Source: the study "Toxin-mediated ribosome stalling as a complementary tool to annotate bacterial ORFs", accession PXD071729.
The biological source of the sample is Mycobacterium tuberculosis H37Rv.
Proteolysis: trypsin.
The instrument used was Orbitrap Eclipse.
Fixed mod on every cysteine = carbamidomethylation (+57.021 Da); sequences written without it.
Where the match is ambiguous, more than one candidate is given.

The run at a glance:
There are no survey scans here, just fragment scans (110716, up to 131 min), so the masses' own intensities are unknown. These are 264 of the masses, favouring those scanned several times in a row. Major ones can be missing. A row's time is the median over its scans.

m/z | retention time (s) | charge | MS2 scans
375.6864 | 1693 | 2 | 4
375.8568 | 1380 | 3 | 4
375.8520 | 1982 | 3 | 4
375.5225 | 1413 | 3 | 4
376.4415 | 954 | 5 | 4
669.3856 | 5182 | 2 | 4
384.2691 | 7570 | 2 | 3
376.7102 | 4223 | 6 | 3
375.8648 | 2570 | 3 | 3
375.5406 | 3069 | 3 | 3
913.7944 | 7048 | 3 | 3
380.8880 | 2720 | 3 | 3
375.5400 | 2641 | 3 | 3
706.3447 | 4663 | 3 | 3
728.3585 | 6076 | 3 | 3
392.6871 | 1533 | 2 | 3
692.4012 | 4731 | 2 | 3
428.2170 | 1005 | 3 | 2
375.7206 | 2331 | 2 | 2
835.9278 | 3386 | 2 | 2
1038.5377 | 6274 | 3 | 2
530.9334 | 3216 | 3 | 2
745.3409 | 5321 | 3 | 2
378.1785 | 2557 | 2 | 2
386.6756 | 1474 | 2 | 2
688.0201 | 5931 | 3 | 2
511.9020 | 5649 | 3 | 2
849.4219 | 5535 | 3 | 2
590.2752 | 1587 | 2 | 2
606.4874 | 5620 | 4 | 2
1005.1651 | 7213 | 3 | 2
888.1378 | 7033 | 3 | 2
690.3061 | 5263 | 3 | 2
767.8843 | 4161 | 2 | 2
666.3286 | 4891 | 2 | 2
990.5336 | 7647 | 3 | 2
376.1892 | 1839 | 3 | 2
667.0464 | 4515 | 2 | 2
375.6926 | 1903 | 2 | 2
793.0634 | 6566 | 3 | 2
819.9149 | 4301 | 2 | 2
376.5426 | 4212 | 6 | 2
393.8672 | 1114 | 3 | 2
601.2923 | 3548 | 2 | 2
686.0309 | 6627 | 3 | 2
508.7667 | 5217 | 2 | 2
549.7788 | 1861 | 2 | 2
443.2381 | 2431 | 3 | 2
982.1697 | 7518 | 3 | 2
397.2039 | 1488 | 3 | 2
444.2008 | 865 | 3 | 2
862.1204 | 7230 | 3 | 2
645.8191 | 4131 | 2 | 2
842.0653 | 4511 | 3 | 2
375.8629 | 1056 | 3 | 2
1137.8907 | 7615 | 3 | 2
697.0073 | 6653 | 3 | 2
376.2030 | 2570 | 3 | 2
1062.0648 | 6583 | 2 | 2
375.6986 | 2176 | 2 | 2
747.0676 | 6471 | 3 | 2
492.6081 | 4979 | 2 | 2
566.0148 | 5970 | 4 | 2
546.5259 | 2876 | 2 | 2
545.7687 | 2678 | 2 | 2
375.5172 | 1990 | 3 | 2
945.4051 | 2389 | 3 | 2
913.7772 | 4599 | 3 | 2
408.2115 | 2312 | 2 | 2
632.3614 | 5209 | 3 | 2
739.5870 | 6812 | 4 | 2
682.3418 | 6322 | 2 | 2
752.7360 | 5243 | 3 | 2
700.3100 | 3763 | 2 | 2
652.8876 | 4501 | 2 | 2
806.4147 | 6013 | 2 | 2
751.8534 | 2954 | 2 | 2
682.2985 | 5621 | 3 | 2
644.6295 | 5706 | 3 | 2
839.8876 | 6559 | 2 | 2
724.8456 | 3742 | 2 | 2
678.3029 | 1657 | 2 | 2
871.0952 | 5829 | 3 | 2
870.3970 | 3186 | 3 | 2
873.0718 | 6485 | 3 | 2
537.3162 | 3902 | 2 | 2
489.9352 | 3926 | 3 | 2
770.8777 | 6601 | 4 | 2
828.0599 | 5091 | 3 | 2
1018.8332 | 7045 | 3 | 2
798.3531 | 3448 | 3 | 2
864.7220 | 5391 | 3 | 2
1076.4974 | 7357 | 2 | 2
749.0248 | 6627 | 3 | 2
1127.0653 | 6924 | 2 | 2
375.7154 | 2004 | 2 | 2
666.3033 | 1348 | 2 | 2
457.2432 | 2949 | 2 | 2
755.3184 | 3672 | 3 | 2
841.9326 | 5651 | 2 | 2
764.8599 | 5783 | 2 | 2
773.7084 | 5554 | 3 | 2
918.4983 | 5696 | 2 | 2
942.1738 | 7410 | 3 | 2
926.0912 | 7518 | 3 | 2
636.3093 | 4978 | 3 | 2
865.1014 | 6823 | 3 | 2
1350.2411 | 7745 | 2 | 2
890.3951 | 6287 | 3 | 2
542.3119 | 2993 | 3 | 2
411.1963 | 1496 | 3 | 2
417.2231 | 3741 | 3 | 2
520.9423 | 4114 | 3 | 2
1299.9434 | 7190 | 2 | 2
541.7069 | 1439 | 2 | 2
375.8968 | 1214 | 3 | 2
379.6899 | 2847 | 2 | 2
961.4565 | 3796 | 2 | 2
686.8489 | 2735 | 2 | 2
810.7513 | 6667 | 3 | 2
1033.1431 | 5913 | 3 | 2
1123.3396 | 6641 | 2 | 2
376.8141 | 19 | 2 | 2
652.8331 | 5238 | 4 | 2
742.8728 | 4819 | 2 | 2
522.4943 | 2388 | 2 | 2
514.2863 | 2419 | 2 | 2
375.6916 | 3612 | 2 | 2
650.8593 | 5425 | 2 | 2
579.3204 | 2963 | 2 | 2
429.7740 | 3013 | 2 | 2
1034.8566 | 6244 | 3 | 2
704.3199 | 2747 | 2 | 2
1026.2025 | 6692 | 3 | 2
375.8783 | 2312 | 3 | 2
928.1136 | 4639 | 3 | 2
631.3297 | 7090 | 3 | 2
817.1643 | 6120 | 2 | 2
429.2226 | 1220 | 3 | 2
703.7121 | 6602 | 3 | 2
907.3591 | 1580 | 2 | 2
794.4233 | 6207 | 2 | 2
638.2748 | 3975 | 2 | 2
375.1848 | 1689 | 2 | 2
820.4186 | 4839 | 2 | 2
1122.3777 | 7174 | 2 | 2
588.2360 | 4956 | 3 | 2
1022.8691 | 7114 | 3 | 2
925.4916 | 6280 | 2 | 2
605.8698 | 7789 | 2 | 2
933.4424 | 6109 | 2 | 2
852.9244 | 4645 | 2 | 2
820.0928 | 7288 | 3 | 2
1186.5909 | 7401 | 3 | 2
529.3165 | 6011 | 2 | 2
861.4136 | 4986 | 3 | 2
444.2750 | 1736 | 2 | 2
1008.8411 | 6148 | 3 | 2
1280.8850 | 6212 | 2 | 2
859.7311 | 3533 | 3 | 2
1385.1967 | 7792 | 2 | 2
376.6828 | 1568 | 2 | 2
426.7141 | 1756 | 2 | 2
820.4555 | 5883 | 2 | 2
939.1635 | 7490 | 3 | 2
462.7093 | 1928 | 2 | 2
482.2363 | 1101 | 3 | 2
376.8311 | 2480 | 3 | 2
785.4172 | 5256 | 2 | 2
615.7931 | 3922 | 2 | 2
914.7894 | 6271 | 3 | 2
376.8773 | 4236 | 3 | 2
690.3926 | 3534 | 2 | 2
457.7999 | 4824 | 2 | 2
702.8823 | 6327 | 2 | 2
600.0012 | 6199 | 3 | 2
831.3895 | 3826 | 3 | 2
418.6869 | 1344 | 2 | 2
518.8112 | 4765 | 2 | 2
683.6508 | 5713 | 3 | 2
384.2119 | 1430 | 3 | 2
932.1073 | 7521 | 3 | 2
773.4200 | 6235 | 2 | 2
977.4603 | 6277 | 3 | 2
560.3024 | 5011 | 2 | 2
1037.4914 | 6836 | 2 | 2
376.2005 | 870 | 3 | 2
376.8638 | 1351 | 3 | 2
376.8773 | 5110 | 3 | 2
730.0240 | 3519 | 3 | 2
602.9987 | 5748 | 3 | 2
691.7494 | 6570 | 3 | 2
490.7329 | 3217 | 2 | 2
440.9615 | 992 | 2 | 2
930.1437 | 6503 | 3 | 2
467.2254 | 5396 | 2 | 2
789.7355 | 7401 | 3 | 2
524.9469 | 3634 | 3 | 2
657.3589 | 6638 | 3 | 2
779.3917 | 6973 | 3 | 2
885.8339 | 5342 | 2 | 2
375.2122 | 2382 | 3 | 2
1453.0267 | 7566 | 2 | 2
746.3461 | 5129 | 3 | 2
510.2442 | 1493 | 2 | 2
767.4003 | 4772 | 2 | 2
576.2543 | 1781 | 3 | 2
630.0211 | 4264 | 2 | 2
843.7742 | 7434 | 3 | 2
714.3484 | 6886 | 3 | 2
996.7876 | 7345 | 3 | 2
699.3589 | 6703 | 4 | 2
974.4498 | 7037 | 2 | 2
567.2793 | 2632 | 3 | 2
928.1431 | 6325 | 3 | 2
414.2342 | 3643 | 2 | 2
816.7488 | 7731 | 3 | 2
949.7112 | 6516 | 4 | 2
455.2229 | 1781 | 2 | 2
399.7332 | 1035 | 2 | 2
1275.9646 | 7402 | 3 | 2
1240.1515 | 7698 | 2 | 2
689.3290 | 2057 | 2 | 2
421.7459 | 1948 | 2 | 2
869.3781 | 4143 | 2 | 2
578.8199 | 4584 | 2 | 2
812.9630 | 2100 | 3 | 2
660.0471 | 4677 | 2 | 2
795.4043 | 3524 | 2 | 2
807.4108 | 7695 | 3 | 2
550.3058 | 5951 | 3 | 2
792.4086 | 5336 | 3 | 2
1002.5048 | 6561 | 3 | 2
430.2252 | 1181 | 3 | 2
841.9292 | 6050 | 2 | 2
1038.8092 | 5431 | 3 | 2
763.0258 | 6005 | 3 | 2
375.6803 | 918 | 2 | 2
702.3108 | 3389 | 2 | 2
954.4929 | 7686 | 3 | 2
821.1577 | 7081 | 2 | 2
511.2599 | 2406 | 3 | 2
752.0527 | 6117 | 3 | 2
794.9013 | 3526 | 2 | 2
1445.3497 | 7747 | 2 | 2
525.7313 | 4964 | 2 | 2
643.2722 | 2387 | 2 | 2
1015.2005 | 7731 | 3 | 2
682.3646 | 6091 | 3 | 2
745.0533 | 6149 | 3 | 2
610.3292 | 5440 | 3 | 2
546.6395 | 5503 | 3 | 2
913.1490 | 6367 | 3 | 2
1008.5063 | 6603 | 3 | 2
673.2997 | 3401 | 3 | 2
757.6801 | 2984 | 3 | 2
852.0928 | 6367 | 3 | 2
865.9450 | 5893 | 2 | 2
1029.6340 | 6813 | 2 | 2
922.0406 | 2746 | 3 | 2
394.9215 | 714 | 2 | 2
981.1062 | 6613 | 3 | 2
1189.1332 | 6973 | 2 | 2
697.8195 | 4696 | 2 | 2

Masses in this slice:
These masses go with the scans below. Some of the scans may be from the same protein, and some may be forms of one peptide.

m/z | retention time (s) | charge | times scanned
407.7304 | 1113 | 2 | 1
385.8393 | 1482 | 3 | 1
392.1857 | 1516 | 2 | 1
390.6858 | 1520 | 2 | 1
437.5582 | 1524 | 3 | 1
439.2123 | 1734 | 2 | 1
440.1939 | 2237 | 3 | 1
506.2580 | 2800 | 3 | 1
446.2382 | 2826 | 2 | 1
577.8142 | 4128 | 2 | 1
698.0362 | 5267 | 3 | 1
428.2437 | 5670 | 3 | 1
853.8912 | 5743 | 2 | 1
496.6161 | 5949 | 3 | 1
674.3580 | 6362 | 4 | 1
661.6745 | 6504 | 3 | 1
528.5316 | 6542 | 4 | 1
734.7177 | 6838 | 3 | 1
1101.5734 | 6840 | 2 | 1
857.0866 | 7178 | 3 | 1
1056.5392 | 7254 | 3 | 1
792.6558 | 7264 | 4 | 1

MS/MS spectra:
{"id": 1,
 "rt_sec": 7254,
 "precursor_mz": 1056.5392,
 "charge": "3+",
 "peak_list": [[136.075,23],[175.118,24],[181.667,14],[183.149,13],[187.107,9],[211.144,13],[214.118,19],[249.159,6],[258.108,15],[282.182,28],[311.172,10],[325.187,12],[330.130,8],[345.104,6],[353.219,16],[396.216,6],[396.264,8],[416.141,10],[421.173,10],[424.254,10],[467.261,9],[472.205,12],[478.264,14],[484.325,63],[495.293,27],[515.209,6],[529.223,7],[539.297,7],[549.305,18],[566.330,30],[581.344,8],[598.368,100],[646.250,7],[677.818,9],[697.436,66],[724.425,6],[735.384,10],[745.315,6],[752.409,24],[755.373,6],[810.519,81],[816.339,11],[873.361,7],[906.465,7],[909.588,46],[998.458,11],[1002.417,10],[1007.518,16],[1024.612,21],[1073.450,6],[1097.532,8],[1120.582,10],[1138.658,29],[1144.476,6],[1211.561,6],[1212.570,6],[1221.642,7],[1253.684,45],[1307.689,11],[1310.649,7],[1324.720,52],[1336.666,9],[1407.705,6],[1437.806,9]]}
Assignment: VNPLAAWTDQDVQEYIADNDVLVNPLVR, 99%
Protein: Adenosine 5'-phosphosulfate reductase (cysH, P9WIK3)
Matched peaks: 598.368 -> y(5), 810.519 -> y(7), 697.436 -> y(6), 484.325 -> y(4), 1324.720 -> y(12), 909.588 -> y(8), 1253.684 -> y(11), 566.330 -> b(6), 1138.658 -> y(10), 282.182 -> internal PLA, 495.293 -> b(5), 752.409 -> b(7), 175.118 -> y(1), 136.075 -> immonium Y, 1024.612 -> y(9), 214.118 -> b(2), 549.305 -> b(6)-NH3, 353.219 -> internal PLAA, 258.108 -> internal QE, 478.264 -> b(5)-NH3, 183.149 -> internal PL-CO, 211.144 -> internal PL, 472.205 -> internal DVQE, 325.187 -> internal NPL, 1307.689 -> y(12)-NH3, 424.254 -> b(4), 421.173 -> internal QEY, 416.141 -> internal ADND, 311.172 -> b(3), 735.384 -> b(7)-NH3, 1437.806 -> y(13), 581.344 -> y(5)-NH3, 539.297 -> internal PLAAW, 1310.649 -> b(12), 1212.570 -> b(11) isotope, 345.104 -> internal DND, 1211.561 -> b(11)

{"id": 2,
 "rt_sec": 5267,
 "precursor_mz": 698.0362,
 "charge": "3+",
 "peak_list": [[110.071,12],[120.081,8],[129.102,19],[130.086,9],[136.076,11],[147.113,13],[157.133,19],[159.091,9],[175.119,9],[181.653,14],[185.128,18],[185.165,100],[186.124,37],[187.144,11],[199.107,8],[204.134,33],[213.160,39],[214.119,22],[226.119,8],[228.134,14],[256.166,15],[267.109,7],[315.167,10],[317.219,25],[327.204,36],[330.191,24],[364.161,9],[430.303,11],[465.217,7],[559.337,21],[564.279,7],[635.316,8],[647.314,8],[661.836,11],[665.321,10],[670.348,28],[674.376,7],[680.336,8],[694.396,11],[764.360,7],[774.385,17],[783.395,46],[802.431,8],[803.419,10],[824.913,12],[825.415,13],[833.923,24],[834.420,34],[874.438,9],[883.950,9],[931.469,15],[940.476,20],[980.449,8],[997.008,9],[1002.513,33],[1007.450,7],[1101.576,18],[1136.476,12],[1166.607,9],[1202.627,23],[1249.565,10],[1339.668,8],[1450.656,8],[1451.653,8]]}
Assignment: VLNVTPEHTVAEQDELLGK, 99%
Protein: Adenosine 5'-phosphosulfate reductase (cysH, P9WIK3)
Matched peaks: 185.165 -> a(2), 783.395 -> y(14)(2+), 213.160 -> b(2), 186.124 -> y(2)-H2O, 327.204 -> b(3), 834.420 -> y(15)(2+) isotope, 204.134 -> y(2), 1002.513 -> y(9), 670.348 -> y(12)(2+), 317.219 -> y(3), 833.923 -> y(15)(2+), 1202.627 -> y(11), 214.119 -> internal NV, 559.337 -> y(5), 940.476 -> y(17)(2+), 129.102 -> y(1)-H2O, 1101.576 -> y(10), 774.385 -> y(14)-H2O(2+), 931.469 -> y(8), 228.134 -> internal LN, 825.415 -> y(15)-NH3(2+), 147.113 -> y(1), 110.071 -> immonium H, 824.913 -> y(15)-H2O(2+), 430.303 -> y(4), 661.836 -> y(12)-NH3(2+), 315.167 -> internal NVT, 130.086 -> y(1)-NH3, 997.008 -> y(18)(2+), 364.161 -> internal PEH, 874.438 -> y(16)-H2O(2+), 802.431 -> y(7), 199.107 -> internal TP, 635.316 -> internal PEHTVA, 1339.668 -> y(12), 674.376 -> y(6), 564.279 -> internal PEHTV, 267.109 -> internal EH

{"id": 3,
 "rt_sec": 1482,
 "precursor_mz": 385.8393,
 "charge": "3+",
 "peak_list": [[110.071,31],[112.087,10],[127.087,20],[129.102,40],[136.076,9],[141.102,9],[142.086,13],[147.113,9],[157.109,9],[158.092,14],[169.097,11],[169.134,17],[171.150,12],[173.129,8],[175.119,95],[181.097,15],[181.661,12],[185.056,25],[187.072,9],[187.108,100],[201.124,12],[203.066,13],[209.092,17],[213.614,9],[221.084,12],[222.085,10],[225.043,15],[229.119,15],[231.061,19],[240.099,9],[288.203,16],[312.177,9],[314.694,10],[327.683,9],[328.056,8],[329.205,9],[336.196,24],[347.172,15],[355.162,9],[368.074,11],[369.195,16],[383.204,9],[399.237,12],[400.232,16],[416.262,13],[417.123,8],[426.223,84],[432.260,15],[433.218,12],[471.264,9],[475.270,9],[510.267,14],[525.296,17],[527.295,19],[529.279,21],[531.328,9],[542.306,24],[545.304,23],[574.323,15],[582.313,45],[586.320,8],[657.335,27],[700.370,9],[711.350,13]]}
Assignment: DVDDEGVGGHR, 99%
Protein: Uncharacterized protein Rv0250c (Rv0250c, O53672)
Matched peaks: 187.108 -> a(2), 175.119 -> y(1), 426.223 -> y(4), 582.313 -> y(6), 110.071 -> immonium H, 525.296 -> y(5), 369.195 -> y(3), 347.172 -> y(7)-H2O(2+), 158.092 -> y(1)-NH3, 711.350 -> y(7), 112.087 -> immonium R-NH3, 157.109 -> y(1)-H2O, 312.177 -> y(2), 213.614 -> y(4)(2+), 417.123 -> internal DDEG

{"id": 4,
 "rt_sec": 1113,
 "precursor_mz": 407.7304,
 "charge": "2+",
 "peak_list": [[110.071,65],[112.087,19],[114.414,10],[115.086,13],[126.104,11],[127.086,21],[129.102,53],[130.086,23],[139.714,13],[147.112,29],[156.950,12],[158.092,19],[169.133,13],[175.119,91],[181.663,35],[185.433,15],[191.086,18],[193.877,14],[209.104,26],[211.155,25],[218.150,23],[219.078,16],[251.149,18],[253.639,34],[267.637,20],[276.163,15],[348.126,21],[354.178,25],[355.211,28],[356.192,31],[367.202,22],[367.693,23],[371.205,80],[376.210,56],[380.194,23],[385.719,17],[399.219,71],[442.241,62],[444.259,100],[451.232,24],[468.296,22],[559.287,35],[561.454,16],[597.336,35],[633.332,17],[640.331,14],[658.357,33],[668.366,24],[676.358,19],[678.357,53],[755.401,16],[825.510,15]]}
Assignment: RVDAPTR, 99%
Protein: Adenosine 5'-phosphosulfate reductase (cysH, P9WIK3)
Matched peaks: 444.259 -> y(4), 175.119 -> y(1), 371.205 -> b(3), 399.219 -> parent-NH3(2+), 442.241 -> b(4), 559.287 -> y(5), 658.357 -> y(6), 356.192 -> y(3)-NH3, 355.211 -> y(3)-H2O, 354.178 -> b(3)-NH3, 112.087 -> immonium R-NH3, 158.092 -> y(1)-NH3, 276.163 -> y(2), 640.331 -> b(6)

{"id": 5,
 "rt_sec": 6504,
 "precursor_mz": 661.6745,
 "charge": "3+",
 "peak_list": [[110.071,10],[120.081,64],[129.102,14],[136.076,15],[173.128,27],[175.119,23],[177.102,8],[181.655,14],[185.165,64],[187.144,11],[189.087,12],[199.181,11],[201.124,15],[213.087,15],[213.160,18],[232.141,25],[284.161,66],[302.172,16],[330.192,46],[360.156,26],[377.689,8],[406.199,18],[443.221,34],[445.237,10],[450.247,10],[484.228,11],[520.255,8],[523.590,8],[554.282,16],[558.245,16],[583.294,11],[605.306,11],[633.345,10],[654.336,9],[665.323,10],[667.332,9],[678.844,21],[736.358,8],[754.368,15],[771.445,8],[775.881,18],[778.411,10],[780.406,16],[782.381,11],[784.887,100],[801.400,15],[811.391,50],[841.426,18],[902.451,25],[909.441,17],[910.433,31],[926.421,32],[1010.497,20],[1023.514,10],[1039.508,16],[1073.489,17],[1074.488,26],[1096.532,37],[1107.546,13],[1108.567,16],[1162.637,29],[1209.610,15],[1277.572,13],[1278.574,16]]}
Assignment: STIIPDFIGHTFAVHDGR, 99%
Protein: Small ribosomal subunit protein uS19 (rpsS, P9WH45)
Matched peaks: 784.887 -> y(14)(2+), 284.161 -> b(3)-H2O, 120.081 -> immonium F, 1096.532 -> y(10), 443.221 -> y(8)-NH3(2+), 360.156 -> internal PDF, 232.141 -> y(2), 902.451 -> y(8), 175.119 -> y(1), 678.844 -> y(12)(2+), 775.881 -> y(14)-H2O(2+), 841.426 -> y(15)(2+), 302.172 -> b(3), 1039.508 -> y(9), 801.400 -> y(7), 1209.610 -> y(11), 213.087 -> internal PD, 189.087 -> b(2), 484.228 -> y(4), 605.306 -> y(11)(2+), 583.294 -> y(5), 110.071 -> immonium H, 654.336 -> y(6), 736.358 -> y(13)(2+), 520.255 -> y(9)(2+)
Probably mixed in: IVTVDLHTDQIQGFFDGPVDHMR (4+, m/z 660.83): 213.160 -> b(2), 558.245 -> y(4), 754.368 -> y(6), 811.391 -> y(7), 926.421 -> y(8), 1073.489 -> y(9), 1277.572 -> y(11)

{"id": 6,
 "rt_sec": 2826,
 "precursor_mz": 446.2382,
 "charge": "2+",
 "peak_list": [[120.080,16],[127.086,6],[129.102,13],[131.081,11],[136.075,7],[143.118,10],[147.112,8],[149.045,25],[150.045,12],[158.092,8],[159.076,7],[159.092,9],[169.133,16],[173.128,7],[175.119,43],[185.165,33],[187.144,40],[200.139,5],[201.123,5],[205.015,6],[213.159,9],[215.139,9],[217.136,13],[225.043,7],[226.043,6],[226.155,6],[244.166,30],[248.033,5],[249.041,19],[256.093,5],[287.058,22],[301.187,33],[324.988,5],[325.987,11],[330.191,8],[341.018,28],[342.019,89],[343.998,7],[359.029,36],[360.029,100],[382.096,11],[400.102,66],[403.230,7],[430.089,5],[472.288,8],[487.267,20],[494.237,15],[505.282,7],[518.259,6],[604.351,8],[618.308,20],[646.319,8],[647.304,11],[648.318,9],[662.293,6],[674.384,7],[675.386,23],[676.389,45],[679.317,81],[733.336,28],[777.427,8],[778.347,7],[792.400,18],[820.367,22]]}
Assignment: VLGQGFDR, 99%
Protein: Trk system potassium uptake protein TrkA (ceoB, I6XF25)
Matched peaks: 679.317 -> y(6), 175.119 -> y(1), 185.165 -> a(2), 792.400 -> y(7), 120.080 -> immonium F, 494.237 -> y(4), 213.159 -> b(2), 158.092 -> y(1)-NH3, 662.293 -> y(6)-NH3
Probably mixed in: ASDMWGPK (2+, m/z 446.21): 147.112 -> y(1), 159.076 -> b(2), 244.166 -> y(2), 301.187 -> y(3), 487.267 -> y(4), 618.308 -> y(5), 733.336 -> y(6), 820.367 -> y(7)

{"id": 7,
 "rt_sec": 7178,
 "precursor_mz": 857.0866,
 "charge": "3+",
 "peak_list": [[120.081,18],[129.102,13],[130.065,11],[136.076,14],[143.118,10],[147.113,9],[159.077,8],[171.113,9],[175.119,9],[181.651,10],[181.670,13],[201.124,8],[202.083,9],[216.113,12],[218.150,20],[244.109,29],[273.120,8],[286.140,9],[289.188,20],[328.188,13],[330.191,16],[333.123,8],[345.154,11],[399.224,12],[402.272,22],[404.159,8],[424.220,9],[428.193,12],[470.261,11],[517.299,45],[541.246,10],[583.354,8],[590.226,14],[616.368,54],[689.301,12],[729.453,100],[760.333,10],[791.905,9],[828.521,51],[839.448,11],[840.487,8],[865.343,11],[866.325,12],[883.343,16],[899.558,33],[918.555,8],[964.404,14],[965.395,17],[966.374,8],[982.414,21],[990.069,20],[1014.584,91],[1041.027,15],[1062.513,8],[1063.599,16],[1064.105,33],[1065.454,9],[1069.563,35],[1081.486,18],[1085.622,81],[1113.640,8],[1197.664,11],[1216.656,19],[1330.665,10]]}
Assignment: GWTTCNYVVASNMADAVLVDLAAK, 99%
Protein: Adenosine 5'-phosphosulfate reductase (cysH, P9WIK3)
Matched peaks: 729.453 -> y(7), 1014.584 -> y(10), 1085.622 -> y(11), 616.368 -> y(6), 828.521 -> y(8), 517.299 -> y(5), 899.558 -> y(9), 244.109 -> b(2), 402.272 -> y(4), 982.414 -> b(8), 289.188 -> y(3), 218.150 -> y(2), 1216.656 -> y(12), 1081.486 -> b(9), 883.343 -> b(7), 964.404 -> b(8)-H2O, 136.076 -> immonium Y, 328.188 -> internal LVD, 129.102 -> y(1)-H2O, 428.193 -> b(4)-H2O, 216.113 -> a(2), 399.224 -> internal DAVL, 345.154 -> b(3), 143.118 -> internal VA-CO, 286.140 -> internal DAV, 171.113 -> internal VA, 202.083 -> internal SN, 147.113 -> y(1), 159.077 -> internal AS, 201.124 -> y(2)-NH3, 273.120 -> internal ASN, 404.159 -> internal ASNM, 333.123 -> internal SNM

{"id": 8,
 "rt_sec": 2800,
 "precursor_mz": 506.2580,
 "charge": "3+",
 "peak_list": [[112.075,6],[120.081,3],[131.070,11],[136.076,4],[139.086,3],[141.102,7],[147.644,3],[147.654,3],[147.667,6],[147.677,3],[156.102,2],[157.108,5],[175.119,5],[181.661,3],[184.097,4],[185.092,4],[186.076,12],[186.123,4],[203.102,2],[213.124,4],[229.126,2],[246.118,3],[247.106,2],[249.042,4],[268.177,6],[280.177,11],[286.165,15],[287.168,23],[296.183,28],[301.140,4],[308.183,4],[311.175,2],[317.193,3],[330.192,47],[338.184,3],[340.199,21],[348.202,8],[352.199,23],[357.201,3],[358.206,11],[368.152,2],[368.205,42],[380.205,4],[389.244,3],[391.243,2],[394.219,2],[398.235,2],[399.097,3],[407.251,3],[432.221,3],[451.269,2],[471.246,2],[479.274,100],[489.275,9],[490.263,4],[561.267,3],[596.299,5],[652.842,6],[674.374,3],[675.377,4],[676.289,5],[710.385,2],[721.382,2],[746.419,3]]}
Assignment: KAQELGTLDEDAAR, 90%
Protein: SnoaL-like domain-containing protein (Rv0138, P96815)
Matched peaks: 157.108 -> y(1)-H2O, 676.289 -> y(6), 175.119 -> y(1), 432.221 -> y(4), 561.267 -> y(5), 317.193 -> y(3), 229.126 -> b(4)(2+), 311.175 -> b(3)-NH3, 710.385 -> b(7)-H2O

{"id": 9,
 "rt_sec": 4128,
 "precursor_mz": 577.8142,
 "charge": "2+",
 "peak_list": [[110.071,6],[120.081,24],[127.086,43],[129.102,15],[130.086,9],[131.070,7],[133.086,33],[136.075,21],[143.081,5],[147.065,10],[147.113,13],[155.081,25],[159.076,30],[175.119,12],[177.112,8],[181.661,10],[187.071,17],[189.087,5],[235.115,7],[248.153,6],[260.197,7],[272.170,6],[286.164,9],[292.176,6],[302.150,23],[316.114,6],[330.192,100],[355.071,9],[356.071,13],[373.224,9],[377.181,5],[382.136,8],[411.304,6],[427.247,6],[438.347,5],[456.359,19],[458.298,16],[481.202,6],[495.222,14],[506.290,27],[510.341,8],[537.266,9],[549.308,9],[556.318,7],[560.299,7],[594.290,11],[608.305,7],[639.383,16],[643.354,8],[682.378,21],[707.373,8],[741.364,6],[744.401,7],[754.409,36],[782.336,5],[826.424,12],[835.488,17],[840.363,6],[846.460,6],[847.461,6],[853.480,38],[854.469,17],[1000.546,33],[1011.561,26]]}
Assignment: GPFVDEHLLK, 99%
Protein: Small ribosomal subunit protein uS19 (rpsS, P9WH45)
Matched peaks: 127.086 -> a(2), 853.480 -> y(7), 754.409 -> y(6), 1000.546 -> y(8), 155.081 -> b(2), 120.081 -> immonium F, 302.150 -> b(3), 639.383 -> y(5), 129.102 -> y(1)-H2O, 495.222 -> internal DEHL, 147.113 -> y(1), 130.086 -> y(1)-NH3, 549.308 -> y(9)(2+), 382.136 -> internal DEH, 510.341 -> y(4), 260.197 -> y(2), 427.247 -> y(7)(2+), 481.202 -> internal VDEH, 110.071 -> immonium H

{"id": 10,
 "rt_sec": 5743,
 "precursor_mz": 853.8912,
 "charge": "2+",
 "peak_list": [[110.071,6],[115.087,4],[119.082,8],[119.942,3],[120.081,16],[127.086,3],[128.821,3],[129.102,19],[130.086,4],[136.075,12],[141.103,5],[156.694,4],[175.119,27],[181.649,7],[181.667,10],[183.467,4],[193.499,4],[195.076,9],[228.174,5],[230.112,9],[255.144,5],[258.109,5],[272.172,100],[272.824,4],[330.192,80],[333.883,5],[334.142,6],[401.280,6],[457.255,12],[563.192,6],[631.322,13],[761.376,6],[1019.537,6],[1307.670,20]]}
Assignment: unknown

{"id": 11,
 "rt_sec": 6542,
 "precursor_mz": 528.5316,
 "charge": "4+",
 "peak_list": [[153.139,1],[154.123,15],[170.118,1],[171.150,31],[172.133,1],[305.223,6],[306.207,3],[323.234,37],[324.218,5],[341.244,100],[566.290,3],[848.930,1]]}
Assignment: STIIPDFIGHTFAVHDGRK, 60%; else other, 40%
Protein: Small ribosomal subunit protein uS19 (rpsS, P9WH45), if the peptide is right
Matched peaks: 566.290 -> y(15)(3+), 848.930 -> y(15)(2+)

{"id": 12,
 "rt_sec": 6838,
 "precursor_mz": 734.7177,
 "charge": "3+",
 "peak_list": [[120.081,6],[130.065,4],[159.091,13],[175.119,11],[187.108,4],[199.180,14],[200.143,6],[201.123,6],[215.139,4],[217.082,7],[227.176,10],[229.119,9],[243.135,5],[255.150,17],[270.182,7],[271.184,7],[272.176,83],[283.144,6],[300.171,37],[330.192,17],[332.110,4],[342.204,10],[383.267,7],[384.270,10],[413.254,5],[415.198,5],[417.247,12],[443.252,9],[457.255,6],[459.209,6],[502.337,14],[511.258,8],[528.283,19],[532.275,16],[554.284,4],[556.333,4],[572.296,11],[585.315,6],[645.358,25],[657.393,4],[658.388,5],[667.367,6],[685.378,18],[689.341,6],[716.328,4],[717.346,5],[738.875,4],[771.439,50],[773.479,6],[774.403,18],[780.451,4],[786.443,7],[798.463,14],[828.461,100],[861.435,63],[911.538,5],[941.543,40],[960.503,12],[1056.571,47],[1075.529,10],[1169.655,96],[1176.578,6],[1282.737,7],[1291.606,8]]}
Assignment: ILTDIELLDTDVSELDLER, 99%
Protein: Uncharacterized protein Rv0250c (Rv0250c, O53672)
Matched peaks: 861.435 -> y(7), 645.358 -> y(5), 685.378 -> b(6), 774.403 -> y(6), 532.275 -> y(4), 199.180 -> a(2), 798.463 -> b(7), 417.247 -> y(3), 960.503 -> y(8), 175.119 -> y(1), 342.204 -> internal LLD, 1075.529 -> y(9), 227.176 -> b(2), 443.252 -> b(4), 1291.606 -> y(11), 1176.578 -> y(10), 667.367 -> b(6)-H2O, 459.209 -> internal TDIE, 780.451 -> b(7)-H2O, 556.333 -> b(5), 332.110 -> internal DTD
Probably mixed in: WILDLGPGDILTR (2+, m/z 734.91): 300.171 -> b(2), 413.254 -> b(3), 502.337 -> y(4), 528.283 -> b(4), 771.439 -> y(7), 828.461 -> y(8), 941.543 -> y(9), 1056.571 -> y(10), 1169.655 -> y(11), 1282.737 -> y(12)

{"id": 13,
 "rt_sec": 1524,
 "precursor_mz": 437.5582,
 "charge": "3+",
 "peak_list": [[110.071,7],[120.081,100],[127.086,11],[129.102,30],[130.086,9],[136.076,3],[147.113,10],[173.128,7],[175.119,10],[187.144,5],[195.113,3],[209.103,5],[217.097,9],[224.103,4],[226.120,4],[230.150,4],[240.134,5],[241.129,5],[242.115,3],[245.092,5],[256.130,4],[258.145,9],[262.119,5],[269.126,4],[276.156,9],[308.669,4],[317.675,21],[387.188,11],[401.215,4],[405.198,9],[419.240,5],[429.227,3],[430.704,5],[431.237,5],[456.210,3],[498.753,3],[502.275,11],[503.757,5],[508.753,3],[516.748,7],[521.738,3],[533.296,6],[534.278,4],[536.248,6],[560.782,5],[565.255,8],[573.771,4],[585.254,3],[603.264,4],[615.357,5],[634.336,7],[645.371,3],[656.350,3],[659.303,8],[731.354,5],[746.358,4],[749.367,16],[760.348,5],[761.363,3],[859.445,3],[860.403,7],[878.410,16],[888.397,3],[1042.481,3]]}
Assignment: GSVAHIYGHGNAK, 90%
Protein: Uncharacterized protein Rv0493c (Rv0493c, P9WKU7)
Matched peaks: 129.102 -> y(1)-H2O, 147.113 -> y(1), 130.086 -> y(1)-NH3, 110.071 -> immonium H, 226.120 -> b(3)-H2O, 573.771 -> b(12)-H2O(2+), 746.358 -> y(7), 534.278 -> y(10)(2+), 136.076 -> immonium Y, 498.753 -> y(9)(2+), 195.113 -> y(4)(2+), 859.445 -> y(8)

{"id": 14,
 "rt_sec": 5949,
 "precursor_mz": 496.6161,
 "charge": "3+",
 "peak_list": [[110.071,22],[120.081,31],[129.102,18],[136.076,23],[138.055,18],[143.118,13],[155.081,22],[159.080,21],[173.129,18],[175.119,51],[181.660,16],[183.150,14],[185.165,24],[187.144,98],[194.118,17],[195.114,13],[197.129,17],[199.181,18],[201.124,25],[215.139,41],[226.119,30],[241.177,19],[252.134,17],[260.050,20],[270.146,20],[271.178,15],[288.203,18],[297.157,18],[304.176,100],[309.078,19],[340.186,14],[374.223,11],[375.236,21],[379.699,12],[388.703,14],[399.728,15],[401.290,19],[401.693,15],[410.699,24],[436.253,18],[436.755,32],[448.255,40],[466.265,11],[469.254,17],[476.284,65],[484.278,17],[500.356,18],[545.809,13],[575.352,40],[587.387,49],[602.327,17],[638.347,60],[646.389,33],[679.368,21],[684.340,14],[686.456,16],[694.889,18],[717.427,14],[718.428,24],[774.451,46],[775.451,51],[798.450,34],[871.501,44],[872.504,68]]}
Assignment: VLGQGFDRDVLLR, 99%
Protein: Trk system potassium uptake protein TrkA (ceoB, I6XF25)
Matched peaks: 638.347 -> y(11)(2+), 175.119 -> y(1), 120.081 -> immonium F, 185.165 -> a(2), 401.290 -> y(3), 694.889 -> y(12)(2+), 500.356 -> y(4), 288.203 -> y(2), 602.327 -> b(6), 271.178 -> y(2)-NH3, 545.809 -> y(9)(2+)
Probably mixed in: TLLSSIPGAAVTSIR (3+, m/z 495.96): 215.139 -> b(2), 375.236 -> y(3), 476.284 -> y(4), 575.352 -> y(5), 646.389 -> y(6), 717.427 -> y(7), 774.451 -> y(8), 871.501 -> y(9)

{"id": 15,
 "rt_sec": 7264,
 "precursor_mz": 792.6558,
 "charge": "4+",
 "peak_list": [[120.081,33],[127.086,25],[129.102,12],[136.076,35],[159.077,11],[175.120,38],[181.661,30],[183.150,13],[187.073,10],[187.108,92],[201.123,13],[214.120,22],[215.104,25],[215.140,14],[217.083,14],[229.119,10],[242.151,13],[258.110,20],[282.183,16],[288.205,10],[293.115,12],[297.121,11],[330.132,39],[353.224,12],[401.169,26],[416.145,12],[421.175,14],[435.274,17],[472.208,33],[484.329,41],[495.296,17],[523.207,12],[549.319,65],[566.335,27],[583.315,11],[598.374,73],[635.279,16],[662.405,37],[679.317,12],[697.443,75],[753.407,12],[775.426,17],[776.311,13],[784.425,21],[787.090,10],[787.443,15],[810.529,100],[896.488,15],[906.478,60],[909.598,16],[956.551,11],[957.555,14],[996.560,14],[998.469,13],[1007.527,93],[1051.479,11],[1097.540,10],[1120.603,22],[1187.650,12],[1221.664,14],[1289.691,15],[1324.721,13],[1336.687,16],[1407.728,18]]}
The same neutral mass as scan 1, in a different charge state and at about the same time. The peaks in common include that scan's b(6), y(1), y(4), y(5), y(6), y(7), y(8) and y(12).
Assignment: VNPLAAWTDQDVQEYIADNDVLVNPLVR, 90%
Protein: Adenosine 5'-phosphosulfate reductase (cysH, P9WIK3)
Matched peaks: 810.529 -> y(7), 697.443 -> y(6), 598.374 -> y(5), 484.329 -> y(4), 175.120 -> y(1), 136.076 -> immonium Y, 472.208 -> internal DVQE, 566.335 -> b(6), 214.120 -> b(2), 495.296 -> b(5), 282.183 -> internal PLA, 909.598 -> y(8), 421.175 -> internal QEY, 1324.721 -> y(12), 353.224 -> internal PLAA, 416.145 -> internal ADND

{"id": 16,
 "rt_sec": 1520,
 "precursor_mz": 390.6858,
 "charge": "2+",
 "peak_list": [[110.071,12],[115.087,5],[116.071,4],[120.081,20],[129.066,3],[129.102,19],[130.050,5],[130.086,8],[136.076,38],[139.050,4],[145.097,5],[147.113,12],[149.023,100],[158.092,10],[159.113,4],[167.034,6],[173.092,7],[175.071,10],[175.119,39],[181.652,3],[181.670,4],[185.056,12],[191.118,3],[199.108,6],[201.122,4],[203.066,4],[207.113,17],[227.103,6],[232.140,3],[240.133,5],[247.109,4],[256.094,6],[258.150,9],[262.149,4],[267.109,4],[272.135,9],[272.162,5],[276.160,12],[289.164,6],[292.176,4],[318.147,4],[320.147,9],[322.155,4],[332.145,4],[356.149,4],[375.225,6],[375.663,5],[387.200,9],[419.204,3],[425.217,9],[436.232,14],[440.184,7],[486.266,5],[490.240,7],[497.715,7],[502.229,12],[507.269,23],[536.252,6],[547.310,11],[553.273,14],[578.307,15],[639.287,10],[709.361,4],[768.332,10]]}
Assignment: DSAAFNR, 99%
Protein: Trk system potassium uptake protein TrkA (ceoB, I6XF25)
Matched peaks: 175.119 -> y(1), 507.269 -> y(4), 120.081 -> immonium F, 578.307 -> y(5), 436.232 -> y(3), 185.056 -> b(2)-H2O, 158.092 -> y(1)-NH3, 175.071 -> a(2), 272.135 -> y(2)-NH3, 490.240 -> y(4)-NH3, 256.094 -> b(3)-H2O, 289.164 -> y(2), 203.066 -> b(2), 419.204 -> y(3)-NH3

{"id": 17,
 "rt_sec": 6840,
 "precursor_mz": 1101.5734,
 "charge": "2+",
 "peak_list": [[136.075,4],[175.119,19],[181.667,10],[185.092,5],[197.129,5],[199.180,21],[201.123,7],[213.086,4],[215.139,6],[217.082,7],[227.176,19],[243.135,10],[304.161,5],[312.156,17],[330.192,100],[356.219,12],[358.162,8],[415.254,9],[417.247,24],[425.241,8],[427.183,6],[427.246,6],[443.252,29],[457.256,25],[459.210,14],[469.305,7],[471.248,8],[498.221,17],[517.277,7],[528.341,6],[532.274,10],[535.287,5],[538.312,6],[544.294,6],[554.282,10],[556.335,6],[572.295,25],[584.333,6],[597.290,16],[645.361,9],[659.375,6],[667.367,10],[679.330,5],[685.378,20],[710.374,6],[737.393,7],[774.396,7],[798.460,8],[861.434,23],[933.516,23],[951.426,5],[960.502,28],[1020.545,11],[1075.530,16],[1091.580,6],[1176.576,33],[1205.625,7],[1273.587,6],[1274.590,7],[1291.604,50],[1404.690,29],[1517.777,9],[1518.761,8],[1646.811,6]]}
Same neutral mass as scan 12, in a different charge state and at about the same time. Shared peaks include scan 12's y(4), y(5), y(6), y(7), y(8), y(9), y(10) and y(11).
Assignment: ILTDIELLDTDVSELDLER, 99%
Protein: Uncharacterized protein Rv0250c (Rv0250c, O53672)
Matched peaks: 1291.604 -> y(11), 1176.576 -> y(10), 1404.690 -> y(12), 443.252 -> b(4), 960.502 -> y(8), 417.247 -> y(3), 861.434 -> y(7), 199.180 -> a(2), 685.378 -> b(6), 175.119 -> y(1), 227.176 -> b(2), 1075.530 -> y(9), 459.210 -> internal TDIE, 356.219 -> internal IEL, 243.135 -> internal IE, 667.367 -> b(6)-H2O, 532.274 -> y(4), 1517.777 -> y(13), 645.361 -> y(5), 415.254 -> a(4), 798.460 -> b(7), 358.162 -> internal DIE, 471.248 -> internal DIEL, 425.241 -> b(4)-H2O, 1274.590 -> y(11)-H2O isotope, 774.396 -> y(6), 217.082 -> internal TD, 469.305 -> internal IELL, 1273.587 -> y(11)-H2O, 1646.811 -> y(14), 556.335 -> b(5), 528.341 -> a(5), 215.139 -> internal LT, 197.129 -> internal LT-H2O, 304.161 -> y(2)

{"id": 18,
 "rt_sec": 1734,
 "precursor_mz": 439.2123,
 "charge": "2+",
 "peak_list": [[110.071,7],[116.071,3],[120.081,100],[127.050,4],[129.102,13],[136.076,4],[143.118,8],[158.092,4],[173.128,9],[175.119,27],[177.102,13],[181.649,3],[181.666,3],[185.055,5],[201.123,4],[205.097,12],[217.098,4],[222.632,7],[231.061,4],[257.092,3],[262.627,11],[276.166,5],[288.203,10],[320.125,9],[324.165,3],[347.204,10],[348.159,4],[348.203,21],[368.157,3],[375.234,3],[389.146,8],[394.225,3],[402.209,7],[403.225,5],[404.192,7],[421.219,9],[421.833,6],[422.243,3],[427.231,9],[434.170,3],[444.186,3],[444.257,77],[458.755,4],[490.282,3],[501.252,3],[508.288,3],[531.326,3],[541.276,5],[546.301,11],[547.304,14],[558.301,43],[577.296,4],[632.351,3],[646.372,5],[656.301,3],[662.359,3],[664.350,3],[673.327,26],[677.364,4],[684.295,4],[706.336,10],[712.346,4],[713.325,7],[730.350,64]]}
Assignment: FGDNPATR, 99%
Protein: Uncharacterized protein Rv0250c (Rv0250c, O53672)
Matched peaks: 120.081 -> immonium F, 444.257 -> y(4), 730.350 -> y(7), 558.301 -> y(5), 175.119 -> y(1), 673.327 -> y(6), 177.102 -> a(2), 205.097 -> b(2), 347.204 -> y(3), 320.125 -> b(3), 427.231 -> y(4)-NH3, 222.632 -> y(4)(2+), 713.325 -> y(7)-NH3, 276.166 -> y(2), 541.276 -> y(5)-NH3, 158.092 -> y(1)-NH3, 656.301 -> y(6)-NH3, 434.170 -> b(4)

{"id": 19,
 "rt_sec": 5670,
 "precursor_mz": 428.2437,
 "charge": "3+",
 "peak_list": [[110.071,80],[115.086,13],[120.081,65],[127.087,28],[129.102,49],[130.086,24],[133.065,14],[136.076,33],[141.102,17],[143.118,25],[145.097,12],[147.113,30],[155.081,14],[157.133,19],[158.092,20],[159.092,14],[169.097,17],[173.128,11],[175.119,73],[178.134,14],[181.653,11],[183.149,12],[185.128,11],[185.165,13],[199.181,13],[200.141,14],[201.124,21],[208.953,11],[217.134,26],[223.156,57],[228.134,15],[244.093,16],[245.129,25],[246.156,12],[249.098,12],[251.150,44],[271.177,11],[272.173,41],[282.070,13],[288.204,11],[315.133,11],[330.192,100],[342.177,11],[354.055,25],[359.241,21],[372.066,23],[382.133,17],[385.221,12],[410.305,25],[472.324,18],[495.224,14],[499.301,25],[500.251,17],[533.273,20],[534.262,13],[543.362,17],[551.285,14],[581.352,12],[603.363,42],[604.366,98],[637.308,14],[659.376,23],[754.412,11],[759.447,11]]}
Assignment: KGPFVDEHLLK, 60%; else other, 40%
Protein: Small ribosomal subunit protein uS19 (rpsS, P9WH45), if the peptide is right
Matched peaks: 110.071 -> immonium H, 120.081 -> immonium F, 129.102 -> y(1)-H2O, 147.113 -> y(1), 130.086 -> y(1)-NH3, 169.097 -> b(2)-NH3, 754.412 -> y(6)

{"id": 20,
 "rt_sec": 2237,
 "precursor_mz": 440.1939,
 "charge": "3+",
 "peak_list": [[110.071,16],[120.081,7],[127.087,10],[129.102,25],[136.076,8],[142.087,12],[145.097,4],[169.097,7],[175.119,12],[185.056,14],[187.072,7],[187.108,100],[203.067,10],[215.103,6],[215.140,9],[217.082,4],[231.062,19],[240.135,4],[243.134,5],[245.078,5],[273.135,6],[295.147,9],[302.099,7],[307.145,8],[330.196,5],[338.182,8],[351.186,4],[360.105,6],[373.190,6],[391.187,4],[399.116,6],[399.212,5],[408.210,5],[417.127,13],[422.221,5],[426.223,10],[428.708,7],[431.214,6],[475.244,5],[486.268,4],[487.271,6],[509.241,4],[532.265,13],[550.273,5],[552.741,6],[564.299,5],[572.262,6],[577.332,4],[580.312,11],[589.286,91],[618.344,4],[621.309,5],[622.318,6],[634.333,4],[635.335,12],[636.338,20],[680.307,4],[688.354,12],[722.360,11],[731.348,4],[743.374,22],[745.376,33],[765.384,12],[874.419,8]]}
Against scan 3, this peptide measures about 163.06 Da heavier. Moved by the same mass, divided by the ion's charge: that scan's y(1) to 338.182 (y(2) here), y(2) to 475.244 (y(3) here), y(3) to 532.265 (y(4) here), y(4) to 589.286 (y(5) here), y(4)(2+) to 295.147 (y(5)(2+) here).
Assignment: DVDDEGVGGHRY, 99%
Protein: Uncharacterized protein Rv0250c (Rv0250c, O53672)
Matched peaks: 187.108 -> a(2), 589.286 -> y(5), 745.376 -> y(7), 231.062 -> internal DD, 110.071 -> immonium H, 417.127 -> internal DDEG, 532.265 -> y(4), 688.354 -> y(6), 203.067 -> internal DD-CO, 295.147 -> y(5)(2+), 136.076 -> immonium Y, 338.182 -> y(2), 874.419 -> y(8), 302.099 -> internal DEG, 428.708 -> y(8)-H2O(2+), 187.072 -> internal EG, 572.262 -> y(5)-NH3, 552.741 -> y(10)(2+), 360.105 -> internal DDE, 373.190 -> y(7)(2+), 215.103 -> b(2), 245.078 -> internal DE, 475.244 -> y(3), 408.210 -> internal GGHR, 217.082 -> internal DE-CO

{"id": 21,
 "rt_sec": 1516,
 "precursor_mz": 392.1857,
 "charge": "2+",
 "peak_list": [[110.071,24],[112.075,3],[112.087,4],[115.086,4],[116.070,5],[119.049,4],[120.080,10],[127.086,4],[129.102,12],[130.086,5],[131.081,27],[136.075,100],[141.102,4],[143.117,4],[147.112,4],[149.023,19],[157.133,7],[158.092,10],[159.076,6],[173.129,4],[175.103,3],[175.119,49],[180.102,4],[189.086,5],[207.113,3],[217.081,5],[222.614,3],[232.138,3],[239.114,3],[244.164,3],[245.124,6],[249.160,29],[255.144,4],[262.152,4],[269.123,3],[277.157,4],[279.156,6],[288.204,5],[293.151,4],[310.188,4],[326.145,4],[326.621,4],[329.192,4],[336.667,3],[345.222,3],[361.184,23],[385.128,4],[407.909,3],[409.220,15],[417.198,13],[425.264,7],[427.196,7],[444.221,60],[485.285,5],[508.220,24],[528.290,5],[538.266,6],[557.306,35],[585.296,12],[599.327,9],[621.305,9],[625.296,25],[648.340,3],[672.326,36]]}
Assignment: SASEFSR, 99%
Protein: SnoaL-like domain-containing protein (Rv0138, P96815)
Matched peaks: 175.119 -> y(1), 131.081 -> a(2), 625.296 -> y(5), 409.220 -> y(3), 158.092 -> y(1)-NH3, 120.080 -> immonium F, 159.076 -> b(2), 245.124 -> y(2)-NH3, 538.266 -> y(4), 262.152 -> y(2), 112.087 -> immonium R-NH3

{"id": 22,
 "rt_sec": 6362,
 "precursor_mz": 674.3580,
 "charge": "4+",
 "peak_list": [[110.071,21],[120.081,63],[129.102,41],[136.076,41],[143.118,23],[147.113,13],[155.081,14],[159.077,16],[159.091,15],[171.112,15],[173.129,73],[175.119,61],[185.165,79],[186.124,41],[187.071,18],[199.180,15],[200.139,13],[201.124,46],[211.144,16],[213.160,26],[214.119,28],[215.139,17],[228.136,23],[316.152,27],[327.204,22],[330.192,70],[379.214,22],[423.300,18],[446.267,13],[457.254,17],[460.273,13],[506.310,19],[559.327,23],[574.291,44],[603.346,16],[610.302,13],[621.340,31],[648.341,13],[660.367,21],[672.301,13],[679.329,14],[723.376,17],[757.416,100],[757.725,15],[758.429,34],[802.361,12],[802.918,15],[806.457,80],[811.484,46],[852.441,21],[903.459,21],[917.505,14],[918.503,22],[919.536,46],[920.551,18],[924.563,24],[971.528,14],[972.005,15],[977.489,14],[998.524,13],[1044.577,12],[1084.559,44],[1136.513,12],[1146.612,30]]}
Compared with scan 2, this peptide measures about 602.32 Da heavier. The peaks in common include that scan's b(2) and b(3). Shifted by that mass, divided by the ion's charge: scan 2's y(2) to 806.457 (y(7) here), y(3) to 919.536 (y(8) here), y(14)(2+) to 1084.559 (y(19)(2+) here).
Assignment: VLNVTPEHTVAEQDELLGKDLFAR, 90%
Protein: Adenosine 5'-phosphosulfate reductase (cysH, P9WIK3)
Matched peaks: 806.457 -> y(7), 185.165 -> a(2), 120.081 -> immonium F, 175.119 -> y(1), 919.536 -> y(8), 1084.559 -> y(19)(2+), 621.340 -> y(5), 213.160 -> b(2), 327.204 -> b(3), 852.441 -> y(15)(2+), 110.071 -> immonium H, 506.310 -> y(4), 723.376 -> y(19)(3+), 802.918 -> y(14)(2+), 460.273 -> y(8)(2+)

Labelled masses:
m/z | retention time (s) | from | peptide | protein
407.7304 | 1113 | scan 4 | RVDAPTR | cysH
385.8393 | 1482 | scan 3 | DVDDEGVGGHR | Rv0250c
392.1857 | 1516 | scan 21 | SASEFSR | SnoaL-like domain-containing protein (P96815)
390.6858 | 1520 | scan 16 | DSAAFNR | ceoB
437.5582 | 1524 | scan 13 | GSVAHIYGHGNAK | Rv0493c
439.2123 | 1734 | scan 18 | FGDNPATR | Rv0250c
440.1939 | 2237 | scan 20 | DVDDEGVGGHRY | Rv0250c
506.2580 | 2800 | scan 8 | KAQELGTLDEDAAR | SnoaL-like domain-containing protein (P96815)
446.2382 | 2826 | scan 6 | VLGQGFDR | ceoB
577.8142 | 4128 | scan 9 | GPFVDEHLLK | rpsS
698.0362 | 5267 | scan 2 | VLNVTPEHTVAEQDELLGK | cysH
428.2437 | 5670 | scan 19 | KGPFVDEHLLK (uncertain) | rpsS, if the peptide is right
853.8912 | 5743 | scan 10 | unknown | -
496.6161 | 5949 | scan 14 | VLGQGFDRDVLLR | ceoB
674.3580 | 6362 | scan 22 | VLNVTPEHTVAEQDELLGKDLFAR | cysH
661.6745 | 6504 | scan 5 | STIIPDFIGHTFAVHDGR | rpsS
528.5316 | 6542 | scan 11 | STIIPDFIGHTFAVHDGRK (uncertain) | rpsS, if the peptide is right
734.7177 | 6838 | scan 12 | ILTDIELLDTDVSELDLER | Rv0250c
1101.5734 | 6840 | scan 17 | ILTDIELLDTDVSELDLER | Rv0250c
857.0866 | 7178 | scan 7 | GWTTCNYVVASNMADAVLVDLAAK | cysH
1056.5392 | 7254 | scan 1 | VNPLAAWTDQDVQEYIADNDVLVNPLVR | cysH
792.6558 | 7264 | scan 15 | VNPLAAWTDQDVQEYIADNDVLVNPLVR | cysH

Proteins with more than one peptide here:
- Scans 1, 2, 4, 7, 15 and 22: 5 peptides of Adenosine 5'-phosphosulfate reductase (cysH, P9WIK3). These scans cover residues 55-78, 112-135, 165-171 and 188-215 of its 254 residues.
- Scans 3, 12, 17, 18 and 20: 4 peptides of Uncharacterized protein Rv0250c (Rv0250c, O53672). These scans cover residues 28-35, 44-62 and 86-97 of its 97 residues.
- Scans 5 and 9: 2 peptides of Small ribosomal subunit protein uS19 (rpsS, P9WH45). These scans cover residues 8-17 and 38-55 of its 93 residues. Scans 11 and 19 may belong here too.
- Scans 6, 14 and 16: 3 peptides of Trk system potassium uptake protein TrkA (ceoB, I6XF25). These scans cover residues 32-38 and 48-60 of its 227 residues.
- Scans 8 and 21: 2 peptides of SnoaL-like domain-containing protein (Rv0138, P96815). These scans cover residues 2-8 and 146-159 of its 167 residues.